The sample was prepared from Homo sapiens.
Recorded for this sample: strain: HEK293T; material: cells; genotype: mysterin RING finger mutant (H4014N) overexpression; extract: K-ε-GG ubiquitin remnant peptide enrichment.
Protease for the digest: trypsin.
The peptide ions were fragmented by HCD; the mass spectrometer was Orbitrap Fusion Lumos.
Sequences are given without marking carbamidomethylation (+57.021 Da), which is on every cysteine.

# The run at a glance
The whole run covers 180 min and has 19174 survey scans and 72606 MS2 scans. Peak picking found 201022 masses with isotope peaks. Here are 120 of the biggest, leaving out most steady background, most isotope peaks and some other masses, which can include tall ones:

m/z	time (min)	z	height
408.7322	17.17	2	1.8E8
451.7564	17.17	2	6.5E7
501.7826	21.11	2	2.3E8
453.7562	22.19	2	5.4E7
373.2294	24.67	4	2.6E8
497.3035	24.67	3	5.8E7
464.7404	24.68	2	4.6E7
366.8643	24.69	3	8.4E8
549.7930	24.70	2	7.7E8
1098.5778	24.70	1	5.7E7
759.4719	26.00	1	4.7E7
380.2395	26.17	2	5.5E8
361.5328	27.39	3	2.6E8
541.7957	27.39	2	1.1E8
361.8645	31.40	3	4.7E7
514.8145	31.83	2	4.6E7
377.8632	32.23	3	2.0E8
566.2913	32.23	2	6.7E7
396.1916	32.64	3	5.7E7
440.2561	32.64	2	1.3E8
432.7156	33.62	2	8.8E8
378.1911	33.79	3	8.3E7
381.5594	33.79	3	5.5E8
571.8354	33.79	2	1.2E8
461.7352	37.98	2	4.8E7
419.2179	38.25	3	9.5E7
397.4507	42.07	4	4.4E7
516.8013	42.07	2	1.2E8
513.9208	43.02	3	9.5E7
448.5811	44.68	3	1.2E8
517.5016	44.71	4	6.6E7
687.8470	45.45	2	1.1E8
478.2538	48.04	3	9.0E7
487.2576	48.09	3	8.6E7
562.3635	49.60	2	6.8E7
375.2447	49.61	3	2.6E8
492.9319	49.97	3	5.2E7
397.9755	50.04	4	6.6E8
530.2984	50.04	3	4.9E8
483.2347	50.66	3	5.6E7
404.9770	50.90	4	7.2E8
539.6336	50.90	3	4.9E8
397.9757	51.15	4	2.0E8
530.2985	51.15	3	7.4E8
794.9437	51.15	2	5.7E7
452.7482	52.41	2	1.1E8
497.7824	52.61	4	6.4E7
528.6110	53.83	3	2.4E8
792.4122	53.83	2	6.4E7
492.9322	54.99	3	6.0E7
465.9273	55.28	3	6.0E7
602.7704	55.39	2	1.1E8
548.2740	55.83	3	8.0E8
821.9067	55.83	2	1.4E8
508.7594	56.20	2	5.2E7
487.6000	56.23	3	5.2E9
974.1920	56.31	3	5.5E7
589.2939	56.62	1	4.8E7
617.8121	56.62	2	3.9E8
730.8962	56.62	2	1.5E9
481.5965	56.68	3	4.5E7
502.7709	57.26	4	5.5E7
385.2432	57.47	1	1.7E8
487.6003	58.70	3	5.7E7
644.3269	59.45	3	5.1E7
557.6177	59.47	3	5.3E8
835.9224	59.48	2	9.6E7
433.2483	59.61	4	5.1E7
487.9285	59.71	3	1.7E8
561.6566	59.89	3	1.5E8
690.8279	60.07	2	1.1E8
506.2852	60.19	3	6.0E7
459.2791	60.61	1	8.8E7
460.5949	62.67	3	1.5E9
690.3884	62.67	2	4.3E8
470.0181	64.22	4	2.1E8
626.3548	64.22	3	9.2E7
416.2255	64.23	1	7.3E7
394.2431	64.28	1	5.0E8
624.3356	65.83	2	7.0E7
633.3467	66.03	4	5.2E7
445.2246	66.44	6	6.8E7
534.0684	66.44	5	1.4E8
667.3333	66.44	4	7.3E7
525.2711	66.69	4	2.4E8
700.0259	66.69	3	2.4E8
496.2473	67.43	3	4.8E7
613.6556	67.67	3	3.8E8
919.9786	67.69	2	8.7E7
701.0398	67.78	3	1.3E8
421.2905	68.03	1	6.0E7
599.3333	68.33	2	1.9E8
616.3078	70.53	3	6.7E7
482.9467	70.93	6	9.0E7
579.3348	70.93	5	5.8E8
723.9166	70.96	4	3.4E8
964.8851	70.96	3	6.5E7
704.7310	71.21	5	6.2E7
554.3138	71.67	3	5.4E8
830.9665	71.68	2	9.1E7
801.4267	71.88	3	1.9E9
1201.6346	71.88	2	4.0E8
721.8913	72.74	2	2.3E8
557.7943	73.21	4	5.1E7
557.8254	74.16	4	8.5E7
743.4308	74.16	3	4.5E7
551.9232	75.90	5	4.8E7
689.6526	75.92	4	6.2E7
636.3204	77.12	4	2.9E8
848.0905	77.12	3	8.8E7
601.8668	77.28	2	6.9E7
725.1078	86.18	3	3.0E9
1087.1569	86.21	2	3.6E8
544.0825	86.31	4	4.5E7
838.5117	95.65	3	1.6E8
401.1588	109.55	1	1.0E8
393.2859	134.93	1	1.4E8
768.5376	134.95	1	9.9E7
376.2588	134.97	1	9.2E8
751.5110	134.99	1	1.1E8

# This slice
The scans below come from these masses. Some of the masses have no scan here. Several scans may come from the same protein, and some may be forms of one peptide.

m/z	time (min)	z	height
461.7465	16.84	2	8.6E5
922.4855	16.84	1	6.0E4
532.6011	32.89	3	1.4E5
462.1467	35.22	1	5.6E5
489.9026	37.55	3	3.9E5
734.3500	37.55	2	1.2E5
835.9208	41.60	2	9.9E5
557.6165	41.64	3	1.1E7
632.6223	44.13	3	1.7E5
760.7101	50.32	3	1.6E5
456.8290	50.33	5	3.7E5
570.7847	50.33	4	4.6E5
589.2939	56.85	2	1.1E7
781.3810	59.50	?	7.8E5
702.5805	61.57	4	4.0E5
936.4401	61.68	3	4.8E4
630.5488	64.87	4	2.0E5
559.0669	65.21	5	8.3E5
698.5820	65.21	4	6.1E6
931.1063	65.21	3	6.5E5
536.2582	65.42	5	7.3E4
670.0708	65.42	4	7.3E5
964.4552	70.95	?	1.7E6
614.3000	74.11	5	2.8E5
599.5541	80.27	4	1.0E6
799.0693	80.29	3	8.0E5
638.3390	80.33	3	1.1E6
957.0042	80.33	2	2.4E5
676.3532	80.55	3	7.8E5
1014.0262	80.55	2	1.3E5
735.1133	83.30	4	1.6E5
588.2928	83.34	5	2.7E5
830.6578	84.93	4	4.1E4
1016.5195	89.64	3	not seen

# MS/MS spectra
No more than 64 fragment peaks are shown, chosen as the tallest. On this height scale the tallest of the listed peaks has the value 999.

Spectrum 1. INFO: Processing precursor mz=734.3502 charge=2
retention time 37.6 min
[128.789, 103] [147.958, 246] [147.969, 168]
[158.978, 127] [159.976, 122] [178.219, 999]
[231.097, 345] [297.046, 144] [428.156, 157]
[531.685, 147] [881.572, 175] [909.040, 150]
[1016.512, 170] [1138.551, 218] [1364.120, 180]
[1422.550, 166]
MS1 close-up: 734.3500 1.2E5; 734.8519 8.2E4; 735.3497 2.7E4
Identified fragments:
| m/z | ion |
|---|---|
| 1138.55 | y8 |
| 231.10 | b2 |
Sequence: TEVCQTCSK[GG]LK [45%]; or TEVCQTCSKLK[GG] [10%]

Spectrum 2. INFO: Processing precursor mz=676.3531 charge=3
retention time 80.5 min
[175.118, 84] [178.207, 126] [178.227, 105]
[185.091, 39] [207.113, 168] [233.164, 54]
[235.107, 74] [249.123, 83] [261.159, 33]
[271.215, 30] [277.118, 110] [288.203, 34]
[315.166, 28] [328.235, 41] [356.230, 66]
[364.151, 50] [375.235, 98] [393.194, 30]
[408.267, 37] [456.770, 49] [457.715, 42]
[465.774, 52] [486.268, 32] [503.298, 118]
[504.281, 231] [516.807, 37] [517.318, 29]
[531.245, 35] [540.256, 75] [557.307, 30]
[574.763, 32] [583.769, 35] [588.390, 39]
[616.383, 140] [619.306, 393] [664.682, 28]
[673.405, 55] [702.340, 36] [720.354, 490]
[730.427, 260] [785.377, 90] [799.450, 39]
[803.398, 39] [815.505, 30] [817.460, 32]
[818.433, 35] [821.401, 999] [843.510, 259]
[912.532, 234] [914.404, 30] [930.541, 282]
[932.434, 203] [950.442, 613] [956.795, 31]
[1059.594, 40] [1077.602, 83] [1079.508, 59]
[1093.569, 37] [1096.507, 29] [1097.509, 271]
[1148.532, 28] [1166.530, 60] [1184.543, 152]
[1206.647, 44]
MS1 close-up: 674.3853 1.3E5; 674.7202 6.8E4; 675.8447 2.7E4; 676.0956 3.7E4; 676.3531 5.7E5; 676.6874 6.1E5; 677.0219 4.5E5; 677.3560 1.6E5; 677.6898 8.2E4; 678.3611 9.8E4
Identified fragments:
| m/z | ion |
|---|---|
| 175.12 | y1 |
| 288.20 | y2 |
| 375.24 | y3 |
| 504.28 | y4 |
| 619.31 | y5 |
| 720.35 | y6 |
| 821.40 | y7 |
| 950.44 | y8 |
| 1097.51 | y9 |
| 1184.54 | y10 |
| 356.23 | b2 |
| 503.30 | b3 |
| 616.38 | b4 |
| 673.41 | b5 |
| 730.43 | b6 |
| 843.51 | b7 |
| 930.54 | b8 |
| 465.77 | b8²⁺ |
| 1077.60 | b9 |
| 1206.65 | b10 |
| 702.34 | y6-H2O |
| 932.43 | y8-H2O |
| 1079.51 | y9-H2O |
| 540.26 | y9-H2O²⁺ |
| 1166.53 | y10-H2O |
| 583.77 | y10-H2O²⁺ |
| 486.27 | b3-NH3 |
| 912.53 | b8-H2O |
| 456.77 | b8-H2O²⁺ |
| 1059.59 | b9-H2O |
| 328.24 | a2 |
| 588.39 | a4 |
| 207.11 | int(SF-CO) |
| 233.16 | int(LF-CO) |
| 235.11 | int(SF) |
| 249.12 | int(FE-CO) |
| 261.16 | int(LF) |
| 277.12 | int(FE) |
| 315.17 | int(GGLS) |
| 364.15 | int(SFE) |
Sequence: K[GG]LFIGGLSFETTDESLR [99%]

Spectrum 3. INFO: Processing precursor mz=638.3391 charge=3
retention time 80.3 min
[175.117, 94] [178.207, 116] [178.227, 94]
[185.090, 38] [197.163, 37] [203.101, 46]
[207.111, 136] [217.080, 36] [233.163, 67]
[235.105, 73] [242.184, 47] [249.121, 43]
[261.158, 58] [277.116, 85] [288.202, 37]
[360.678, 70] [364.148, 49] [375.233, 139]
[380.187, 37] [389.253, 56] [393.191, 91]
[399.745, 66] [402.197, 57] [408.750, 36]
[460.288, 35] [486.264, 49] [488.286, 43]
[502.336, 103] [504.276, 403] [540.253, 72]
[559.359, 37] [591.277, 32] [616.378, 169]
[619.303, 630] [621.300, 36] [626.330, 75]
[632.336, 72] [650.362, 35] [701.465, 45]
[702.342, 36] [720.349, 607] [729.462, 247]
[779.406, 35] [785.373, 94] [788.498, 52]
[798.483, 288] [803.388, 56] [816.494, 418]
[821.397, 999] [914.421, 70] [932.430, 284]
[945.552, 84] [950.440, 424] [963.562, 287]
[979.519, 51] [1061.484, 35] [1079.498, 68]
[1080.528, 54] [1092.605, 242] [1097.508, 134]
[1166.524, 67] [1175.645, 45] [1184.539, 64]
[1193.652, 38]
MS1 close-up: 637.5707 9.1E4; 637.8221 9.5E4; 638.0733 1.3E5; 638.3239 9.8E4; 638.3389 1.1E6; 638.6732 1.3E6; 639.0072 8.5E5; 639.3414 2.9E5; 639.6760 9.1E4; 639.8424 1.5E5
Relative to scan 2, this peptide measures about 114.04 Da lighter. Recurring here: that scan's y3, y4, y5, y6, y7, y8, y9 and y10. Moved by the same mass: that scan's b2 to 242.18, b3 to 389.25, b4 to 502.34, b5 to 559.36, b6 to 616.38.
Identified fragments:
| m/z | ion |
|---|---|
| 175.12 | y1 |
| 288.20 | y2 |
| 375.23 | y3 |
| 504.28 | y4 |
| 619.30 | y5 |
| 720.35 | y6 |
| 360.68 | y6²⁺ |
| 821.40 | y7 |
| 950.44 | y8 |
| 1097.51 | y9 |
| 1184.54 | y10 |
| 242.18 | b2 |
| 389.25 | b3 |
| 502.34 | b4 |
| 559.36 | b5 |
| 616.38 | b6 |
| 729.46 | b7 |
| 816.49 | b8 |
| 408.75 | b8²⁺ |
| 963.56 | b9 |
| 1092.61 | b10 |
| 1193.65 | b11 |
| 486.26 | y4-H2O |
| 702.34 | y6-H2O |
| 803.39 | y7-H2O |
| 402.20 | y7-H2O²⁺ |
| 932.43 | y8-H2O |
| 1079.50 | y9-H2O |
| 540.25 | y9-H2O²⁺ |
| 1166.52 | y10-H2O |
| 798.48 | b8-H2O |
| 399.75 | b8-H2O²⁺ |
| 945.55 | b9-H2O |
| 1175.65 | b11-H2O |
| 701.47 | a7 |
| 788.50 | a8 |
| 632.34 | p-H2O³⁺ |
| 185.09 | int(TT-H2O) |
| 203.10 | int(TT) |
| 207.11 | int(SF-CO) |
| 217.08 | int(TD) |
| 233.16 | int(LF-CO) |
| 235.11 | int(SF) |
| 249.12 | int(FE-CO) |
| 261.16 | int(LF) |
| 277.12 | int(FE) |
| 364.15 | int(SFE) |
Sequence: KLFIGGLSFETTDESLR [99%]

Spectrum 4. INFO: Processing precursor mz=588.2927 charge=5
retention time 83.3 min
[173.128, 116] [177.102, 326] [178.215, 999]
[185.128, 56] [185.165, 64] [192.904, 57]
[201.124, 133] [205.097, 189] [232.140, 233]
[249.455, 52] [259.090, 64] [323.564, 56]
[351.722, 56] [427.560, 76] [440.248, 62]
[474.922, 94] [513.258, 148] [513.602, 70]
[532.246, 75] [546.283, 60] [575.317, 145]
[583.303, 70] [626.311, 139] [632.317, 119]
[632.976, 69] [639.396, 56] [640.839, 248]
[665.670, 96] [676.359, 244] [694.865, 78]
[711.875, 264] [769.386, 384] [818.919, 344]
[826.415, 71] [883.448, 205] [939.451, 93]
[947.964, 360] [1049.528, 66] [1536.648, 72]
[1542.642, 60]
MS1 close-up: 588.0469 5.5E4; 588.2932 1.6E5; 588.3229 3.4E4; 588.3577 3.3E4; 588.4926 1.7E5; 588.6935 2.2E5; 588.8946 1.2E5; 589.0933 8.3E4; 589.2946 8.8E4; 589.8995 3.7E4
Identified fragments:
| m/z | ion |
|---|---|
| 232.14 | y2 |
| 575.32 | y10²⁺ |
| 640.84 | y11²⁺ |
| 427.56 | y11³⁺ |
| 676.36 | y12²⁺ |
| 711.88 | y13²⁺ |
| 474.92 | y13³⁺ |
| 769.39 | y14²⁺ |
| 513.26 | y14³⁺ |
| 818.92 | y15²⁺ |
| 546.28 | y15³⁺ |
| 883.45 | y16²⁺ |
| 947.96 | y17²⁺ |
| 632.32 | y17³⁺ |
| 205.10 | b2 |
| 939.45 | y17-NH3²⁺ |
| 177.10 | a2 |
| 173.13 | int(VT-CO) |
| 201.12 | int(VT) |
Sequence: GFGFVTYATVEEVDAAMNARPHKVDGR [90%]

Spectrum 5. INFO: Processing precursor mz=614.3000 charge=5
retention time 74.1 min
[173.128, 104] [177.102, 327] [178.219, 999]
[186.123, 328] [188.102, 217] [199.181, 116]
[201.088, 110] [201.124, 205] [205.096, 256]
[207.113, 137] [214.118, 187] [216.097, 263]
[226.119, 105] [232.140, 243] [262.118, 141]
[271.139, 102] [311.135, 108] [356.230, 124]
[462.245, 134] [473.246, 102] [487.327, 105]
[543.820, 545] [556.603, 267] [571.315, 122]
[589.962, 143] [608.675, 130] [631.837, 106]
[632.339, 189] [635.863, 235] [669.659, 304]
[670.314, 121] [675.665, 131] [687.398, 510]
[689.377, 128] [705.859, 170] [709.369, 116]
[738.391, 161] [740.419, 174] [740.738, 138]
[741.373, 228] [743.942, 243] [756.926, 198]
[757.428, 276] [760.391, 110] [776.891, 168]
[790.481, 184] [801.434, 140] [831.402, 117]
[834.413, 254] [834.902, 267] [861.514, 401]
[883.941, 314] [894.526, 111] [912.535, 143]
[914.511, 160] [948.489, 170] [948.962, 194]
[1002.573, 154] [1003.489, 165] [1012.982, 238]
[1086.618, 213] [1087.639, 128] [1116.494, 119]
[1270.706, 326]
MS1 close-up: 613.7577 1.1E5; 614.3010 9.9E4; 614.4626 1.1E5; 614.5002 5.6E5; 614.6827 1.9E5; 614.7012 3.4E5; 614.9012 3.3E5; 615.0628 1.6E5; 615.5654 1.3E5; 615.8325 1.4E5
Relative to scan 4, the neutral mass is about 130.04 Da heavier. Recurring here: scan 4's b2 and y2. Moved by the same mass, divided by the ion's charge: scan 4's y11²⁺ to 705.86, y12²⁺ to 741.37, y13²⁺ to 776.89, y14²⁺ to 834.41, y14³⁺ to 556.60.
Identified fragments:
| m/z | ion |
|---|---|
| 232.14 | y2 |
| 632.34 | y10²⁺ |
| 705.86 | y11²⁺ |
| 741.37 | y12²⁺ |
| 776.89 | y13²⁺ |
| 834.41 | y14²⁺ |
| 556.60 | y14³⁺ |
| 883.94 | y15²⁺ |
| 1012.98 | y17²⁺ |
| 675.67 | y17³⁺ |
| 205.10 | b2 |
| 262.12 | b3 |
| 177.10 | a2 |
Sequence: GFGFVTYATVEEVDAAM[Oxidation]NARPHK[GG]VDGR [90%]

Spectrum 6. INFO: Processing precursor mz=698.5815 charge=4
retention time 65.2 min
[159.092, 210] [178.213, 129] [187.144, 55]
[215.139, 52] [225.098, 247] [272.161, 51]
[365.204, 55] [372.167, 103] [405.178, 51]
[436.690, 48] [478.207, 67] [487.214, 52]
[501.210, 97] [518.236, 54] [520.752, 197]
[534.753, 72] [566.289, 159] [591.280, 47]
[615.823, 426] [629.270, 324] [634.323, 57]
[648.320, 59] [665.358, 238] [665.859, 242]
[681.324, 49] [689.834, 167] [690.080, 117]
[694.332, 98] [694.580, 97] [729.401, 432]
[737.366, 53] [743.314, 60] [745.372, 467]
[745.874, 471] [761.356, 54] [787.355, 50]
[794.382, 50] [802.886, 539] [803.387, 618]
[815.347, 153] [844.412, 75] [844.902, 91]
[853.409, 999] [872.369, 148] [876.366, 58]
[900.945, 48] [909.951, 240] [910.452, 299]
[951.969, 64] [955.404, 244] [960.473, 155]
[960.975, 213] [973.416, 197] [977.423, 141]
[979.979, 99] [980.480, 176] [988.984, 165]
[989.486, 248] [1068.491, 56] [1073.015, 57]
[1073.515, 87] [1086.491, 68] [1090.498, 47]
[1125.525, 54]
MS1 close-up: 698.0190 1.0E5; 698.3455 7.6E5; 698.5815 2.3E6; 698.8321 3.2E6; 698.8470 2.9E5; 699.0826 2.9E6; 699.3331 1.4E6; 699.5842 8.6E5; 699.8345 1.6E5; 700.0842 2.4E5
Identified fragments:
| m/z | ion |
|---|---|
| 729.40 | y5 |
| 365.20 | y5²⁺ |
| 566.29 | y8²⁺ |
| 615.82 | y9²⁺ |
| 665.36 | y10²⁺ |
| 745.37 | y11²⁺ |
| 802.89 | y12²⁺ |
| 853.41 | y13²⁺ |
| 909.95 | y14²⁺ |
| 960.47 | y15²⁺ |
| 988.98 | y16²⁺ |
| 225.10 | b2 |
| 372.17 | b3 |
| 501.21 | b4 |
| 629.27 | b5 |
| 815.35 | b6 |
| 872.37 | b7 |
| 436.69 | b7²⁺ |
| 973.42 | b8 |
| 487.21 | b8²⁺ |
| 1086.49 | b9 |
| 844.90 | y13-NH3²⁺ |
| 900.95 | y14-H2O²⁺ |
| 951.97 | y15-NH3²⁺ |
| 979.98 | y16-H2O²⁺ |
| 980.48 | y16-NH3²⁺ |
| 1073.02 | y17-H2O²⁺ |
| 1073.52 | y17-NH3²⁺ |
| 955.40 | b8-H2O |
| 478.21 | b8-H2O²⁺ |
| 1068.49 | b9-H2O |
| 534.75 | b9-H2O²⁺ |
| 787.36 | a6 |
| 694.33 | p-NH3⁴⁺ |
| 187.14 | int(TL-CO) |
| 215.14 | int(TL) |
| 272.16 | int(GTL) |
| 405.18 | int(FEQ) |
| 159.09 | W immonium |
| 665.86 | y10²⁺ isotope |
| 694.58 | p-NH3⁴⁺ isotope |
| 745.87 | y11²⁺ isotope |
| 803.39 | y12²⁺ isotope |
| 910.45 | y14²⁺ isotope |
| 960.98 | y15²⁺ isotope |
| 989.49 | y16²⁺ isotope |
Sequence: SHFEQWGTLTDCVVMRDPNTK[GG]R [99%]

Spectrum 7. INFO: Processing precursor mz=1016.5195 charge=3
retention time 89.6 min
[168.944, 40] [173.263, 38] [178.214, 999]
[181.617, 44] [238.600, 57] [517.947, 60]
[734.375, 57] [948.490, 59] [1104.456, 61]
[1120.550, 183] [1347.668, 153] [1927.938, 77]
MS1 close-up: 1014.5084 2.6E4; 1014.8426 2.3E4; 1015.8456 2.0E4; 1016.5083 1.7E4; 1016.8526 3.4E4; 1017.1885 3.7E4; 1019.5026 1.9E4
Identified fragments:
| m/z | ion |
|---|---|
| 734.38 | y6 |
| 948.49 | y8 |
| 1120.55 | y10 |
| 1347.67 | y13 |
Sequence: LDPPEDK[GG]TITTLYVGGLGDTITETDLR [60%]

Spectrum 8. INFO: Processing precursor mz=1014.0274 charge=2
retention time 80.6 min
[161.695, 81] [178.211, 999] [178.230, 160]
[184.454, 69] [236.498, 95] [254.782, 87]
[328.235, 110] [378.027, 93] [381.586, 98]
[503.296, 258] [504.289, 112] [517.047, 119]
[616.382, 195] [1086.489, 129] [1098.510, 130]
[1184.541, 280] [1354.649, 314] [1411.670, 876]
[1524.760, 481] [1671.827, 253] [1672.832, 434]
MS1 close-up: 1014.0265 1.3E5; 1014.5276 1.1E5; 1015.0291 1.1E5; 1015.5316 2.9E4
Same neutral mass as scan 2, in a different charge state and at about the same time. Recurring here: that scan's b3, b4 and y10.
Identified fragments:
| m/z | ion |
|---|---|
| 1184.54 | y10 |
| 1354.65 | y12 |
| 1411.67 | y13 |
| 1524.76 | y14 |
| 1671.83 | y15 |
| 503.30 | b3 |
| 616.38 | b4 |
| 328.24 | a2 |
| 1672.83 | y15 isotope |
Sequence: K[GG]LFIGGLSFETTDESLR [90%]

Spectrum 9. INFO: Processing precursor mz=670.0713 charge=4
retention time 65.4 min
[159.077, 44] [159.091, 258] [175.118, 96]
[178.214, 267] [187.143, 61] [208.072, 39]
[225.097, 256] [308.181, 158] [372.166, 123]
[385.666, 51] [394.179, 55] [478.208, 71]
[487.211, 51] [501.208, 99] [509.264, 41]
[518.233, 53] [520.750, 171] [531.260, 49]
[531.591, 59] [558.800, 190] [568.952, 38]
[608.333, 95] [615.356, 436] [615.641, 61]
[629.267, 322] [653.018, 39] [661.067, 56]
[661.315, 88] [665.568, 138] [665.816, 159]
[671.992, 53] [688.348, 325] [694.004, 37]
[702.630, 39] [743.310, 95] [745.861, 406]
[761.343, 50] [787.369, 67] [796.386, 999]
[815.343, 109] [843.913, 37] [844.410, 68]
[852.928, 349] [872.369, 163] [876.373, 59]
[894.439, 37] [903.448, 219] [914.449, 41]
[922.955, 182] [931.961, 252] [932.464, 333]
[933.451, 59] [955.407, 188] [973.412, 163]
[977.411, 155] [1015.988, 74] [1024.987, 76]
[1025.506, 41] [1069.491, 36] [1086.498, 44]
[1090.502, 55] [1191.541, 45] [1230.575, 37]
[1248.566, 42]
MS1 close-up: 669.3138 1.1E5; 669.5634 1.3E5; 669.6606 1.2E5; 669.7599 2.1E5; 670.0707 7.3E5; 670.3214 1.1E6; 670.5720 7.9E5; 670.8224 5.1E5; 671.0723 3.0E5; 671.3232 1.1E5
Compared with scan 6, the neutral mass is about 114.04 Da lighter. Shared peaks include scan 6's b3, b4, b5, b6, b7, b8, b8²⁺ and b9. Shifted by that mass, divided by the ion's charge: that scan's y5 to 615.36, y5²⁺ to 308.18, y8²⁺ to 509.26, y9²⁺ to 558.80, y10²⁺ to 608.33.
Identified fragments:
| m/z | ion |
|---|---|
| 175.12 | y1 |
| 615.36 | y5 |
| 308.18 | y5²⁺ |
| 509.26 | y8²⁺ |
| 558.80 | y9²⁺ |
| 608.33 | y10²⁺ |
| 688.35 | y11²⁺ |
| 745.86 | y12²⁺ |
| 796.39 | y13²⁺ |
| 531.26 | y13³⁺ |
| 852.93 | y14²⁺ |
| 568.95 | y14³⁺ |
| 903.45 | y15²⁺ |
| 931.96 | y16²⁺ |
| 225.10 | b2 |
| 372.17 | b3 |
| 501.21 | b4 |
| 629.27 | b5 |
| 815.34 | b6 |
| 872.37 | b7 |
| 973.41 | b8 |
| 487.21 | b8²⁺ |
| 1086.50 | b9 |
| 844.41 | y14-NH3²⁺ |
| 894.44 | y15-H2O²⁺ |
| 922.96 | y16-H2O²⁺ |
| 1015.99 | y17-H2O²⁺ |
| 955.41 | b8-H2O |
| 478.21 | b8-H2O²⁺ |
| 665.57 | p-H2O⁴⁺ |
| 665.82 | p-NH3⁴⁺ |
| 159.08 | int(GT) |
| 159.09 | W immonium |
| 531.59 | y13³⁺ isotope |
| 932.46 | y16²⁺ isotope |
Sequence: SHFEQWGTLTDCVVMRDPNTKR [99%]

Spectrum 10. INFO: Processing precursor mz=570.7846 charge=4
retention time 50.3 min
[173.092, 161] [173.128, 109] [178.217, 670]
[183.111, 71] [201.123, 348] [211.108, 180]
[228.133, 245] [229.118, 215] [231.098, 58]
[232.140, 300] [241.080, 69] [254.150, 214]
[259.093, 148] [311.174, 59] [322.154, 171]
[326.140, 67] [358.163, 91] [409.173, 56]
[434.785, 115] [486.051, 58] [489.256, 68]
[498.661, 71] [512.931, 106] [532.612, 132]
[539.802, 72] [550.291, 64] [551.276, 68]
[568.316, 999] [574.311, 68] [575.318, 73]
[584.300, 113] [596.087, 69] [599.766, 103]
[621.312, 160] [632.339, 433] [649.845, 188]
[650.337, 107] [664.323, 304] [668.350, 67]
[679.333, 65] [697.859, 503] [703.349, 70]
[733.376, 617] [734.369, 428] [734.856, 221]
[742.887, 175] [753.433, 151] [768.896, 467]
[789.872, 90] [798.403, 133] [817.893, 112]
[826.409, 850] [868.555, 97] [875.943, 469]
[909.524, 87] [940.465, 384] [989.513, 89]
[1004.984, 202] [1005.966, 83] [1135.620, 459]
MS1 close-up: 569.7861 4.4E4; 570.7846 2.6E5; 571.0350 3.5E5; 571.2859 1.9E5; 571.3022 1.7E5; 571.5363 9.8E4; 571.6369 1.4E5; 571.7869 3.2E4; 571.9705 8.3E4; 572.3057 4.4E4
Identified fragments:
| m/z | ion |
|---|---|
| 232.14 | y2 |
| 539.80 | y8²⁺ |
| 575.32 | y9²⁺ |
| 632.34 | y10²⁺ |
| 697.86 | y11²⁺ |
| 733.38 | y12²⁺ |
| 489.26 | y12³⁺ |
| 768.90 | y13²⁺ |
| 512.93 | y13³⁺ |
| 826.41 | y14²⁺ |
| 551.28 | y14³⁺ |
| 875.94 | y15²⁺ |
| 584.30 | y15³⁺ |
| 940.47 | y16²⁺ |
| 1004.98 | y17²⁺ |
| 703.35 | y18³⁺ |
| 173.09 | b2 |
| 817.89 | y14-NH3²⁺ |
| 254.15 | b3-H2O |
| 173.13 | int(TV-CO) |
| 201.12 | int(TV) |
| 211.11 | int(VE-H2O) |
| 229.12 | int(VE) |
| 231.10 | int(EE-CO) |
| 241.08 | int(EE-H2O) |
| 259.09 | int(EE) |
| 358.16 | int(VEE) |
Sequence: ATVEEVDAAMNARPHK[GG]VDGR [99%]

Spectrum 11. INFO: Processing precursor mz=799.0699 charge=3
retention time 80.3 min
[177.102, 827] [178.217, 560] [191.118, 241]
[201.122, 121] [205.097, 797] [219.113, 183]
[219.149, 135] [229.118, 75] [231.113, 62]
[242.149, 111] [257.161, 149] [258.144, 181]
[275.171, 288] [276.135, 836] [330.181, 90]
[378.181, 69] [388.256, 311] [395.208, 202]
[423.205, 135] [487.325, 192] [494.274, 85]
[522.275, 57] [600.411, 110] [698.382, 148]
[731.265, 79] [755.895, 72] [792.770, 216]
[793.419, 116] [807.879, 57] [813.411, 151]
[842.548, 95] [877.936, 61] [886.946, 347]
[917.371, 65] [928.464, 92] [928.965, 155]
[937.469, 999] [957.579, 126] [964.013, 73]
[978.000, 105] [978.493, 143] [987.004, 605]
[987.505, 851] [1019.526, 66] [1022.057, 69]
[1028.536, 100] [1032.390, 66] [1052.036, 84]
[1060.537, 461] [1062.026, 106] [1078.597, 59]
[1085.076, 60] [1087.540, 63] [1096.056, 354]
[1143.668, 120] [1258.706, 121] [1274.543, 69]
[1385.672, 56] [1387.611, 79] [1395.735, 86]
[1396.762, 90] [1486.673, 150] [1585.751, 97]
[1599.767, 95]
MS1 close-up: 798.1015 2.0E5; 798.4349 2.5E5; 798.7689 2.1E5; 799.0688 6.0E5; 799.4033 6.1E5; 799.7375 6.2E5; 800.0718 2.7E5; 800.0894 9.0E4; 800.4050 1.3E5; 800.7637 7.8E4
Identified fragments:
| m/z | ion |
|---|---|
| 275.17 | y2 |
| 388.26 | y3 |
| 487.33 | y4 |
| 600.41 | y5 |
| 842.55 | y6 |
| 957.58 | y7 |
| 1143.67 | y9 |
| 1258.71 | y10 |
| 698.38 | y11²⁺ |
| 755.90 | y12²⁺ |
| 813.41 | y13²⁺ |
| 886.95 | y14²⁺ |
| 937.47 | y15²⁺ |
| 987.00 | y16²⁺ |
| 1060.54 | y17²⁺ |
| 1096.06 | y18²⁺ |
| 205.10 | b2 |
| 276.14 | b3 |
| 423.21 | b4 |
| 522.28 | b5 |
| 257.16 | y2-H2O |
| 258.14 | y2-NH3 |
| 877.94 | y14-H2O²⁺ |
| 928.46 | y15-H2O²⁺ |
| 928.97 | y15-NH3²⁺ |
| 978.00 | y16-H2O²⁺ |
| 978.49 | y16-NH3²⁺ |
| 1052.04 | y17-NH3²⁺ |
| 1087.54 | y18-NH3²⁺ |
| 177.10 | a2 |
| 395.21 | a4 |
| 494.27 | a5 |
| 191.12 | int(FA-CO) |
| 201.12 | int(VT) |
| 219.11 | int(FA) |
| 242.15 | int(IQ) |
| 987.51 | y16²⁺ isotope |
Sequence: GFAFVTFDDHDSVDK[GG]IVIQK [99%]

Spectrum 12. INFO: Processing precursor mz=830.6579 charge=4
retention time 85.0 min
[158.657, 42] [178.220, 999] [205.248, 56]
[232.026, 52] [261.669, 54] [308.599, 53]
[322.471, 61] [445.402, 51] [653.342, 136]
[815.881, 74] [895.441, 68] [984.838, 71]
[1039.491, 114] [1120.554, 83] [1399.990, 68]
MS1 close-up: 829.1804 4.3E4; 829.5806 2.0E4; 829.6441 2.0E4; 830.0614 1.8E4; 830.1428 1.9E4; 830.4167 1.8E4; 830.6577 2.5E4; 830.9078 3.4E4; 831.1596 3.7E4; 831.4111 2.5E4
Identified fragments:
| m/z | ion |
|---|---|
| 653.34 | y5 |
| 895.44 | y7 |
| 1120.55 | y9 |
| 1039.49 | b9 |
Sequence: TLQEHADLMYGDIELLK[GG]DPQNQPYFAR [60%]

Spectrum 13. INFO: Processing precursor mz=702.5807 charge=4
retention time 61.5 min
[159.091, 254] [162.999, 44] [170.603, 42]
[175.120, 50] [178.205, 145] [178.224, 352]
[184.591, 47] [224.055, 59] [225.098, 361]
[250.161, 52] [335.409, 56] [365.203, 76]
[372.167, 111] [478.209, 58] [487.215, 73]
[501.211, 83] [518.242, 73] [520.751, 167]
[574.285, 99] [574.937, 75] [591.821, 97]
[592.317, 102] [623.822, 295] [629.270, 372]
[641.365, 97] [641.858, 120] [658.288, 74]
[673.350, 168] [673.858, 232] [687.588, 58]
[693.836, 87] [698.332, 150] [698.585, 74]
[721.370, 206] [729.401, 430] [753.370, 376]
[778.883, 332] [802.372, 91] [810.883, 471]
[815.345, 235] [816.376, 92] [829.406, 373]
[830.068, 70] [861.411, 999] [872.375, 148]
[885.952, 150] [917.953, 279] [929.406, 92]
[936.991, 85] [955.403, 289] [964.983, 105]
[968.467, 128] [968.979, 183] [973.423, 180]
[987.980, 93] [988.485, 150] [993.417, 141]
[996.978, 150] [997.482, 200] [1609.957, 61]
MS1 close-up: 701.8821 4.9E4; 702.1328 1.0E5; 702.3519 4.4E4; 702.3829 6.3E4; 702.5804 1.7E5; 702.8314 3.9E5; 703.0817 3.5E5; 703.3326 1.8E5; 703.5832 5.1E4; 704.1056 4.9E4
Compared with scan 6, the neutral mass is about 16.00 Da heavier. Shared peaks include that scan's b4, b5, b6, b7, b8, b8²⁺, y5 and y5²⁺. Shifted by that mass, divided by the ion's charge: scan 6's y8²⁺ to 574.29, y9²⁺ to 623.82, y10²⁺ to 673.35, y11²⁺ to 753.37, y12²⁺ to 810.88.
Identified fragments:
| m/z | ion |
|---|---|
| 175.12 | y1 |
| 729.40 | y5 |
| 365.20 | y5²⁺ |
| 574.29 | y8²⁺ |
| 623.82 | y9²⁺ |
| 673.35 | y10²⁺ |
| 753.37 | y11²⁺ |
| 810.88 | y12²⁺ |
| 861.41 | y13²⁺ |
| 917.95 | y14²⁺ |
| 968.47 | y15²⁺ |
| 996.98 | y16²⁺ |
| 225.10 | b2 |
| 372.17 | b3 |
| 501.21 | b4 |
| 629.27 | b5 |
| 815.35 | b6 |
| 872.38 | b7 |
| 973.42 | b8 |
| 487.22 | b8²⁺ |
| 591.82 | y9-CH4SO²⁺ |
| 721.37 | y11-CH4SO²⁺ |
| 778.88 | y12-CH4SO²⁺ |
| 802.37 | y12-NH3²⁺ |
| 829.41 | y13-CH4SO²⁺ |
| 885.95 | y14-CH4SO²⁺ |
| 964.98 | y16-CH4SO²⁺ |
| 987.98 | y16-H2O²⁺ |
| 988.49 | y16-NH3²⁺ |
| 955.40 | b8-H2O |
| 478.21 | b8-H2O²⁺ |
| 698.33 | p-NH3⁴⁺ |
| 518.24 | int(VM[Oxidation]RD) |
| 159.09 | W immonium |
| 592.32 | y9-CH4SO²⁺ isotope |
| 673.86 | y10²⁺ isotope |
| 698.59 | p-NH3⁴⁺ isotope |
| 997.48 | y16²⁺ isotope |
Sequence: SHFEQWGTLTDCVVM[Oxidation]RDPNTK[GG]R [99%]

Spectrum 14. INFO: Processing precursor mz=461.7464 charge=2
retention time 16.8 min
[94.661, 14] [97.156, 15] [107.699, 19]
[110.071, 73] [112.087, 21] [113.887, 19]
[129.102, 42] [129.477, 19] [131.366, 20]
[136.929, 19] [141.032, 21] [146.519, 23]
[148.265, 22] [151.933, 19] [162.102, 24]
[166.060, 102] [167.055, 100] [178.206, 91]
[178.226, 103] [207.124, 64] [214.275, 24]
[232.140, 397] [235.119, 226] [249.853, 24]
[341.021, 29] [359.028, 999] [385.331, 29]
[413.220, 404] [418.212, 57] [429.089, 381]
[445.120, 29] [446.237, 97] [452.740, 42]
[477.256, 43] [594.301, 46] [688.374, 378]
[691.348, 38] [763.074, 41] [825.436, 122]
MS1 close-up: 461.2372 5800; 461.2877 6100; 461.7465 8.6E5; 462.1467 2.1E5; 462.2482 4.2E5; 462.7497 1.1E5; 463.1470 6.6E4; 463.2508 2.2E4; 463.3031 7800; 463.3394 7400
Identified fragments:
| m/z | ion |
|---|---|
| 232.14 | y2 |
| 446.24 | y4 |
| 688.37 | y5 |
| 825.44 | y6 |
| 413.22 | y6²⁺ |
| 235.12 | b2 |
| 477.26 | b3 |
| 691.35 | b5 |
| 207.12 | a2 |
| 452.74 | p-H2O²⁺ |
| 594.30 | int(HK[GG]VD) |
| 110.07 | H immonium |
| 112.09 | R-NH3 immonium |
Sequence: PHK[GG]VDGR [95%]

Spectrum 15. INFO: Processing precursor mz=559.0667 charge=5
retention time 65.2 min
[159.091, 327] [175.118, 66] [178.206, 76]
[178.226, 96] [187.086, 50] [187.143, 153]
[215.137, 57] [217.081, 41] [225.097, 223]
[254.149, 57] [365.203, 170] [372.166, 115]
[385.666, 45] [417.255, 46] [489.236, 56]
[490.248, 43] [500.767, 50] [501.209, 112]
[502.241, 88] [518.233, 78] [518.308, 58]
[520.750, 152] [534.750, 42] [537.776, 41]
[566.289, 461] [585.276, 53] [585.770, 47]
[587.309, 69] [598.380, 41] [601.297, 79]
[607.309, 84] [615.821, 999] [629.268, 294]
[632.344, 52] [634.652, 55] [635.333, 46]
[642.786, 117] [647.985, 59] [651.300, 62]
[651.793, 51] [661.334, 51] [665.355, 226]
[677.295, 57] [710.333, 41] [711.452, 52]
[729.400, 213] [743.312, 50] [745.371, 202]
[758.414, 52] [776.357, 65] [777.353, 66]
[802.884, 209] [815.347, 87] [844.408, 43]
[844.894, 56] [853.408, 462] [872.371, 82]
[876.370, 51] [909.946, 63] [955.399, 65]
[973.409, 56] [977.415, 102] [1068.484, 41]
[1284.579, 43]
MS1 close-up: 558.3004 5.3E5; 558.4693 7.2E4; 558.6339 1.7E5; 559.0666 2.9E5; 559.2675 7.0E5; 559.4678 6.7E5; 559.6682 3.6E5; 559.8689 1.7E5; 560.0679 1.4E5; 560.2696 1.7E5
Same neutral mass as scan 6, in a different charge state and at about the same time. The peaks in common include scan 6's y5²⁺, y8²⁺, y9²⁺, y10²⁺, y11²⁺, y12²⁺, y13²⁺ and y14²⁺.
Identified fragments:
| m/z | ion |
|---|---|
| 175.12 | y1 |
| 417.26 | y2 |
| 518.31 | y3 |
| 632.34 | y4 |
| 729.40 | y5 |
| 365.20 | y5²⁺ |
| 500.77 | y7²⁺ |
| 566.29 | y8²⁺ |
| 615.82 | y9²⁺ |
| 665.36 | y10²⁺ |
| 745.37 | y11²⁺ |
| 802.88 | y12²⁺ |
| 853.41 | y13²⁺ |
| 909.95 | y14²⁺ |
| 225.10 | b2 |
| 372.17 | b3 |
| 501.21 | b4 |
| 629.27 | b5 |
| 815.35 | b6 |
| 872.37 | b7 |
| 973.41 | b8 |
| 651.79 | b11²⁺ |
| 607.31 | y9-NH3²⁺ |
| 844.41 | y13-H2O²⁺ |
| 844.89 | y13-NH3²⁺ |
| 955.40 | b8-H2O |
| 1068.48 | b9-H2O |
| 534.75 | b9-H2O²⁺ |
| 585.28 | b10-H2O²⁺ |
| 585.77 | b10-NH3²⁺ |
| 1284.58 | b11-H2O |
| 642.79 | b11-H2O²⁺ |
| 187.14 | int(TL-CO) |
| 215.14 | int(TL) |
| 217.08 | int(TD) |
| 502.24 | int(VMRD) |
| 159.09 | W immonium |
Sequence: SHFEQWGTLTDCVVMRDPNTK[GG]R [99%]

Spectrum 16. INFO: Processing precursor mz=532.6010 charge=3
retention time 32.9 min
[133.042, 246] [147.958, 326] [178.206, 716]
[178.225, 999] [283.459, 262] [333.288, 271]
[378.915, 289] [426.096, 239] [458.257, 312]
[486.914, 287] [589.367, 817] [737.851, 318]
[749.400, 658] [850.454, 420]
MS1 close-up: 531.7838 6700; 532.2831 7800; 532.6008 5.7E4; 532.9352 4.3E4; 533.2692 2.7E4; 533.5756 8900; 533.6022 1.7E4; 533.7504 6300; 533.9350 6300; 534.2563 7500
Identified fragments:
| m/z | ion |
|---|---|
| 589.37 | y4 |
| 749.40 | y5 |
| 850.45 | y6 |
| 458.26 | b4 |
| 133.04 | C(cam) immonium |
Sequence: KTEVCQTCSK[GG]LK [75%]; or KTEVCQTCSKLK[GG] [15%]

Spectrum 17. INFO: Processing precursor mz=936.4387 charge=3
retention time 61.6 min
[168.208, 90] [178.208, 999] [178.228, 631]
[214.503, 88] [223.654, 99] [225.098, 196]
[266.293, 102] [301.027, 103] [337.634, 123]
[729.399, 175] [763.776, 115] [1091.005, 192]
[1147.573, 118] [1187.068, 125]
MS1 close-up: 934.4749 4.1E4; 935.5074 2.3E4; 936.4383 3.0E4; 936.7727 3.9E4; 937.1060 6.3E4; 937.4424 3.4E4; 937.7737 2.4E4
Identified fragments:
| m/z | ion |
|---|---|
| 729.40 | y5 |
| 1147.57 | y8 |
| 225.10 | b2 |
Sequence: SHFEQWGTLTDCVVM[Oxidation]RDPNTK[GG]R [60%]

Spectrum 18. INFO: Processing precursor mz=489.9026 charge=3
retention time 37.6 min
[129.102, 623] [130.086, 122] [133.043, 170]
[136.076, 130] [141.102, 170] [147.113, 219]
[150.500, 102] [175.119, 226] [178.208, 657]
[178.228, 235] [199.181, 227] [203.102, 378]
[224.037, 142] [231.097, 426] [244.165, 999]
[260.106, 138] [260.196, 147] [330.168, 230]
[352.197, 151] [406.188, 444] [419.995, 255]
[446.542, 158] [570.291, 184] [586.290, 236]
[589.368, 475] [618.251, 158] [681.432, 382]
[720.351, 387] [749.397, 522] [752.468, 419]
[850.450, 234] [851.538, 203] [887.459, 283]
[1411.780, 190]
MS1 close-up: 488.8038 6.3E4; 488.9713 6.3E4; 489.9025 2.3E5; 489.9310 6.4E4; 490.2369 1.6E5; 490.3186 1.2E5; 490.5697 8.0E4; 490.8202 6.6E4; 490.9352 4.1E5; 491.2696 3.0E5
Identified fragments:
| m/z | ion |
|---|---|
| 147.11 | y1 |
| 260.20 | y2 |
| 589.37 | y4 |
| 749.40 | y5 |
| 850.45 | y6 |
| 231.10 | b2 |
| 330.17 | b3 |
| 618.25 | b5 |
| 129.10 | y1-H2O |
| 130.09 | y1-NH3 |
| 203.10 | a2 |
| 133.04 | C(cam) immonium |
Sequence: TEVCQTCSK[GG]LK [99%]

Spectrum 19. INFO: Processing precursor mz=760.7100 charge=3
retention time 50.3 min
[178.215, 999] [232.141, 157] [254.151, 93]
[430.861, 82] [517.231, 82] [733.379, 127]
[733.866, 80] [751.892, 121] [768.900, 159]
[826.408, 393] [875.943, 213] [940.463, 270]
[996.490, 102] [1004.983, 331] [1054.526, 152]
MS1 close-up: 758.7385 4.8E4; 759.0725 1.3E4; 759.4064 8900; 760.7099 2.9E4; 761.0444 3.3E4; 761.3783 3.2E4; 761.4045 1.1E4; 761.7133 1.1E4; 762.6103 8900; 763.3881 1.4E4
Same neutral mass as scan 10, in a different charge state and at about the same time. Shared peaks include scan 10's y2, y12²⁺, y13²⁺, y14²⁺, y15²⁺, y16²⁺ and y17²⁺.
Identified fragments:
| m/z | ion |
|---|---|
| 232.14 | y2 |
| 733.38 | y12²⁺ |
| 768.90 | y13²⁺ |
| 826.41 | y14²⁺ |
| 875.94 | y15²⁺ |
| 940.46 | y16²⁺ |
| 1004.98 | y17²⁺ |
| 1054.53 | y18²⁺ |
| 996.49 | y17-NH3²⁺ |
| 254.15 | b3-H2O |
Sequence: ATVEEVDAAMNARPHK[GG]VDGR [90%]

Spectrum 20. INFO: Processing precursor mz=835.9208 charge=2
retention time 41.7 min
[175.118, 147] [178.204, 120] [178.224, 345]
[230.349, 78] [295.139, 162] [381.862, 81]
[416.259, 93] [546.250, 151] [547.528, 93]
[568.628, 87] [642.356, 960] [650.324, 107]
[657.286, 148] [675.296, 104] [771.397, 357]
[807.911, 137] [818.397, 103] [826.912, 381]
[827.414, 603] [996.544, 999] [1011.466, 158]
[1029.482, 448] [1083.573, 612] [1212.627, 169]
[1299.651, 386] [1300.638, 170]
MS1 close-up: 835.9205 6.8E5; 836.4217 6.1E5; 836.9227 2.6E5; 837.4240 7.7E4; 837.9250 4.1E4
Identified fragments:
| m/z | ion |
|---|---|
| 175.12 | y1 |
| 416.26 | y3 |
| 642.36 | y5 |
| 771.40 | y6 |
| 996.54 | y8 |
| 1083.57 | y9 |
| 1212.63 | y10 |
| 1299.65 | y11 |
| 650.32 | y11²⁺ |
| 675.30 | b5 |
| 1029.48 | b8 |
| 657.29 | b5-H2O |
| 1011.47 | b8-H2O |
| 826.91 | p-H2O²⁺ |
| 827.41 | p-NH3²⁺ |
| 546.25 | int(K[GG]SES) |
Sequence: [Acetyl]-SK[GG]SESPKEPEQLR [99%]

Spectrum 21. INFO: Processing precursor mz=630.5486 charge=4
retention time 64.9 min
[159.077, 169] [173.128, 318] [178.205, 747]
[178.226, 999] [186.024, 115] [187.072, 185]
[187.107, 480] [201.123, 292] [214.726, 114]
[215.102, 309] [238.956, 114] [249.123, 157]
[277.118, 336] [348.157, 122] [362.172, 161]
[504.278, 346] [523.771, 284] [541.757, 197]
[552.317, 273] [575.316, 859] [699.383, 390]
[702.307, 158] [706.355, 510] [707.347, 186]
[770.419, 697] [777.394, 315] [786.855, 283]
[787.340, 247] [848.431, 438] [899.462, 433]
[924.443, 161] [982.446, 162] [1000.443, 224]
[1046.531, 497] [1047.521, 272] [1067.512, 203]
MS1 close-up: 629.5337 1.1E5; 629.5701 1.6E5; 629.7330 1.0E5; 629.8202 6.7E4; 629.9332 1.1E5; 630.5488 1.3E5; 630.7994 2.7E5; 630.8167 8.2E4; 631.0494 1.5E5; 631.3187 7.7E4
Identified fragments:
| m/z | ion |
|---|---|
| 504.28 | y3 |
| 575.32 | y4 |
| 706.36 | y5 |
| 777.39 | y6 |
| 848.43 | y7 |
| 924.44 | y16²⁺ |
| 201.12 | b2 |
| 786.86 | b15²⁺ |
| 173.13 | a2 |
| 348.16 | int(EFA) |
Sequence: VTGEADVEFATHEDAVAAMAK[GG]DK [85%]

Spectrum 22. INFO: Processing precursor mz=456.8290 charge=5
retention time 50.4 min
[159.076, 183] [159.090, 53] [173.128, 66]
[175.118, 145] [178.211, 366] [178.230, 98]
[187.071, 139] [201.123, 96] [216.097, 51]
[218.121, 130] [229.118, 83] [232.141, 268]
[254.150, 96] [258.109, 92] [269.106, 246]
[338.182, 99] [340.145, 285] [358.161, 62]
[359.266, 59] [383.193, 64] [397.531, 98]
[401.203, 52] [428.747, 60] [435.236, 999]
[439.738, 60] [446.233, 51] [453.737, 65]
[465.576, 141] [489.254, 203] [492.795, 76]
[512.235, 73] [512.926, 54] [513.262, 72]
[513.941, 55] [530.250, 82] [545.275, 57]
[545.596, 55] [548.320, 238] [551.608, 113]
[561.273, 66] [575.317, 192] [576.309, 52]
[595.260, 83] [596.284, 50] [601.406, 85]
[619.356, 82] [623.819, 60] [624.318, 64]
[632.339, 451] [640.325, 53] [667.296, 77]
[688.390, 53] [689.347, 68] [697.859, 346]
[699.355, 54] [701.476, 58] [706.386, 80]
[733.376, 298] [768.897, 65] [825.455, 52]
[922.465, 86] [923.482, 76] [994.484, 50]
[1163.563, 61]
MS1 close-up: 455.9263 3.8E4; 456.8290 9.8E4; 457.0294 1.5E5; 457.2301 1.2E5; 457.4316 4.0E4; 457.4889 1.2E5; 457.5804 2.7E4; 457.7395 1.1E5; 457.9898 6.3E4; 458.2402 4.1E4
The same neutral mass as scan 19, in a different charge state and at about the same time. The peaks in common include that scan's y2, y12²⁺ and y13²⁺.
Identified fragments:
| m/z | ion |
|---|---|
| 175.12 | y1 |
| 232.14 | y2 |
| 446.23 | y4 |
| 575.32 | y9²⁺ |
| 632.34 | y10²⁺ |
| 697.86 | y11²⁺ |
| 465.58 | y11³⁺ |
| 733.38 | y12²⁺ |
| 489.25 | y12³⁺ |
| 768.90 | y13²⁺ |
| 401.20 | b4 |
| 530.25 | b5 |
| 623.82 | y10-NH3²⁺ |
| 689.35 | y11-NH3²⁺ |
| 254.15 | b3-H2O |
| 383.19 | b4-H2O |
| 512.24 | b5-H2O |
| 258.11 | int(DAA) |
| 358.16 | int(VEE) |
| 624.32 | y10-NH3²⁺ isotope |
Sequence: ATVEEVDAAMNARPHK[GG]VDGR [99%]

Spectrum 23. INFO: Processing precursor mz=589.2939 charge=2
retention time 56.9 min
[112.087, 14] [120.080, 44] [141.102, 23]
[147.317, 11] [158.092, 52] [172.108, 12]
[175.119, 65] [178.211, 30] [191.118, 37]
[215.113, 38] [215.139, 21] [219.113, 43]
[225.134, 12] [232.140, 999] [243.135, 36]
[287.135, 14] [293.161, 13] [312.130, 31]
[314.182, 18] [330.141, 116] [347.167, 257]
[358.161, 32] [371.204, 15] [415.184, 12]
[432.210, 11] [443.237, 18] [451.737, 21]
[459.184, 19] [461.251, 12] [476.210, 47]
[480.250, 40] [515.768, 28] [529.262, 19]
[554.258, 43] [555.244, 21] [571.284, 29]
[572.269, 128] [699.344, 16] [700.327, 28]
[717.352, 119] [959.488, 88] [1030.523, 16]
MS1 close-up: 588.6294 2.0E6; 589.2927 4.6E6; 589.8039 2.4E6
Identified fragments: no ion series assigned
Sequence: no confident match

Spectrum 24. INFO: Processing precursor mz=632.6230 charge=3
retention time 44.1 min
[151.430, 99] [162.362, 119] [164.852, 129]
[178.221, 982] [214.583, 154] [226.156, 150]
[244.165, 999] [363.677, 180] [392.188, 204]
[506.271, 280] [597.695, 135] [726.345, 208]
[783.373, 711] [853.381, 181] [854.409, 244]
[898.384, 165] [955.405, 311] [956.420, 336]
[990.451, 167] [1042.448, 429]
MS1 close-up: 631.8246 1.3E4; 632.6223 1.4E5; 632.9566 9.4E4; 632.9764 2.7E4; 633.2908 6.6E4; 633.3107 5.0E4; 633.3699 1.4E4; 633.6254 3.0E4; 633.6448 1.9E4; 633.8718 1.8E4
Identified fragments:
| m/z | ion |
|---|---|
| 244.17 | y2 |
| 898.38 | y8 |
| 955.41 | y9 |
| 1042.45 | y10 |
| 726.35 | b8 |
| 363.68 | b8²⁺ |
| 783.37 | b9 |
| 392.19 | b9²⁺ |
| 854.41 | b10 |
| 226.16 | y2-H2O |
Sequence: K[GG]SPGGAGGGASGDGGFYDPK [90%]

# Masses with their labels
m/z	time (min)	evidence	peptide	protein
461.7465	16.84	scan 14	PHK[GG]VDGR	HNRNPA1 (or a close relative)
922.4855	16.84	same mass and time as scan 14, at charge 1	PHK[GG]VDGR	HNRNPA1 (or a close relative)
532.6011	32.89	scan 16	KTEVCQTCSK[GG]LK (site uncertain)	RBM22
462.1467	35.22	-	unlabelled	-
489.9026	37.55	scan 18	TEVCQTCSK[GG]LK	RBM22
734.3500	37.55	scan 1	TEVCQTCSK[GG]LK (only a guess)	RBM22, if the peptide is right
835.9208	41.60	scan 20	[Acetyl]-SK[GG]SESPKEPEQLR	HNRNPA1 (or a close relative)
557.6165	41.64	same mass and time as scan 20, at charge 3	[Acetyl]-SK[GG]SESPKEPEQLR	HNRNPA1 (or a close relative)
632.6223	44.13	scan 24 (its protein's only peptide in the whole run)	K[GG]SPGGAGGGASGDGGFYDPK	NECTIN2 (rests on one peptide)
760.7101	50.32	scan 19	ATVEEVDAAMNARPHK[GG]VDGR	HNRNPA1 (or a close relative)
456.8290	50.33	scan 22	ATVEEVDAAMNARPHK[GG]VDGR	HNRNPA1 (or a close relative)
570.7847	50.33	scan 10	ATVEEVDAAMNARPHK[GG]VDGR	HNRNPA1 (or a close relative)
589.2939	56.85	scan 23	unlabelled	-
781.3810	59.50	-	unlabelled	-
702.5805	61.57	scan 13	SHFEQWGTLTDCVVM[Oxidation]RDPNTK[GG]R	HNRNPA1 (or a close relative)
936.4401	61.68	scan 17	SHFEQWGTLTDCVVM[Oxidation]RDPNTK[GG]R (uncertain)	HNRNPA1 (or a close relative), if the peptide is right
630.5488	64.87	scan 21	VTGEADVEFATHEDAVAAMAK[GG]DK	HNRNPH2
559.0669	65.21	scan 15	SHFEQWGTLTDCVVMRDPNTK[GG]R	HNRNPA1 (or a close relative)
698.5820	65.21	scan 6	SHFEQWGTLTDCVVMRDPNTK[GG]R	HNRNPA1 (or a close relative)
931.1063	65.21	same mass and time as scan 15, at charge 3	SHFEQWGTLTDCVVMRDPNTK[GG]R	HNRNPA1 (or a close relative)
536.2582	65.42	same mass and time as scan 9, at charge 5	SHFEQWGTLTDCVVMRDPNTKR	HNRNPA1 (or a close relative)
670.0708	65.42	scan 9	SHFEQWGTLTDCVVMRDPNTKR	HNRNPA1 (or a close relative)
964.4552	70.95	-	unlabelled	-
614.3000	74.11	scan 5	GFGFVTYATVEEVDAAM[Oxidation]NARPHK[GG]VDGR	HNRNPA1 (or a close relative)
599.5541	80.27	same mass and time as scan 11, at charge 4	GFAFVTFDDHDSVDK[GG]IVIQK	HNRNPA1 (or a close relative)
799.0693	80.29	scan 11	GFAFVTFDDHDSVDK[GG]IVIQK	HNRNPA1 (or a close relative)
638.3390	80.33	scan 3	KLFIGGLSFETTDESLR	HNRNPA1 (or a close relative)
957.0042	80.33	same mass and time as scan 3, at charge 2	KLFIGGLSFETTDESLR	HNRNPA1 (or a close relative)
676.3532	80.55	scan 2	K[GG]LFIGGLSFETTDESLR	HNRNPA1 (or a close relative)
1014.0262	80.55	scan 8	K[GG]LFIGGLSFETTDESLR	HNRNPA1 (or a close relative)
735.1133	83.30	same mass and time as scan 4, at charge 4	GFGFVTYATVEEVDAAMNARPHKVDGR	HNRNPA1 (or a close relative)
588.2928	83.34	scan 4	GFGFVTYATVEEVDAAMNARPHKVDGR	HNRNPA1 (or a close relative)
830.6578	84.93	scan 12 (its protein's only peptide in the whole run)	TLQEHADLMYGDIELLK[GG]DPQNQPYFAR (uncertain)	KIAA1958, if the peptide is right (rests on one peptide)
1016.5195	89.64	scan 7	LDPPEDK[GG]TITTLYVGGLGDTITETDLR (uncertain)	RBM22, if the peptide is right

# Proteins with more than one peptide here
- Scans 2, 3, 4, 5, 6, 8, 9, 10, 11, 13, 14, 15, 19, 20 and 22: 7 peptides of Heterogeneous nuclear ribonucleoprotein A1 (HNRNPA1, P09651). These scans cover residues 2-53, 56-82 and 147-166 of its 372 residues. Each could also come from a close relative. Scan 17 may belong here too.
- Scans 16 and 18: 2 peptides of Pre-mRNA-splicing factor RBM22 (RBM22, Q9NW64). These scans cover residues 67-78 of its 420 residues. Scans 1 and 7 may belong here too.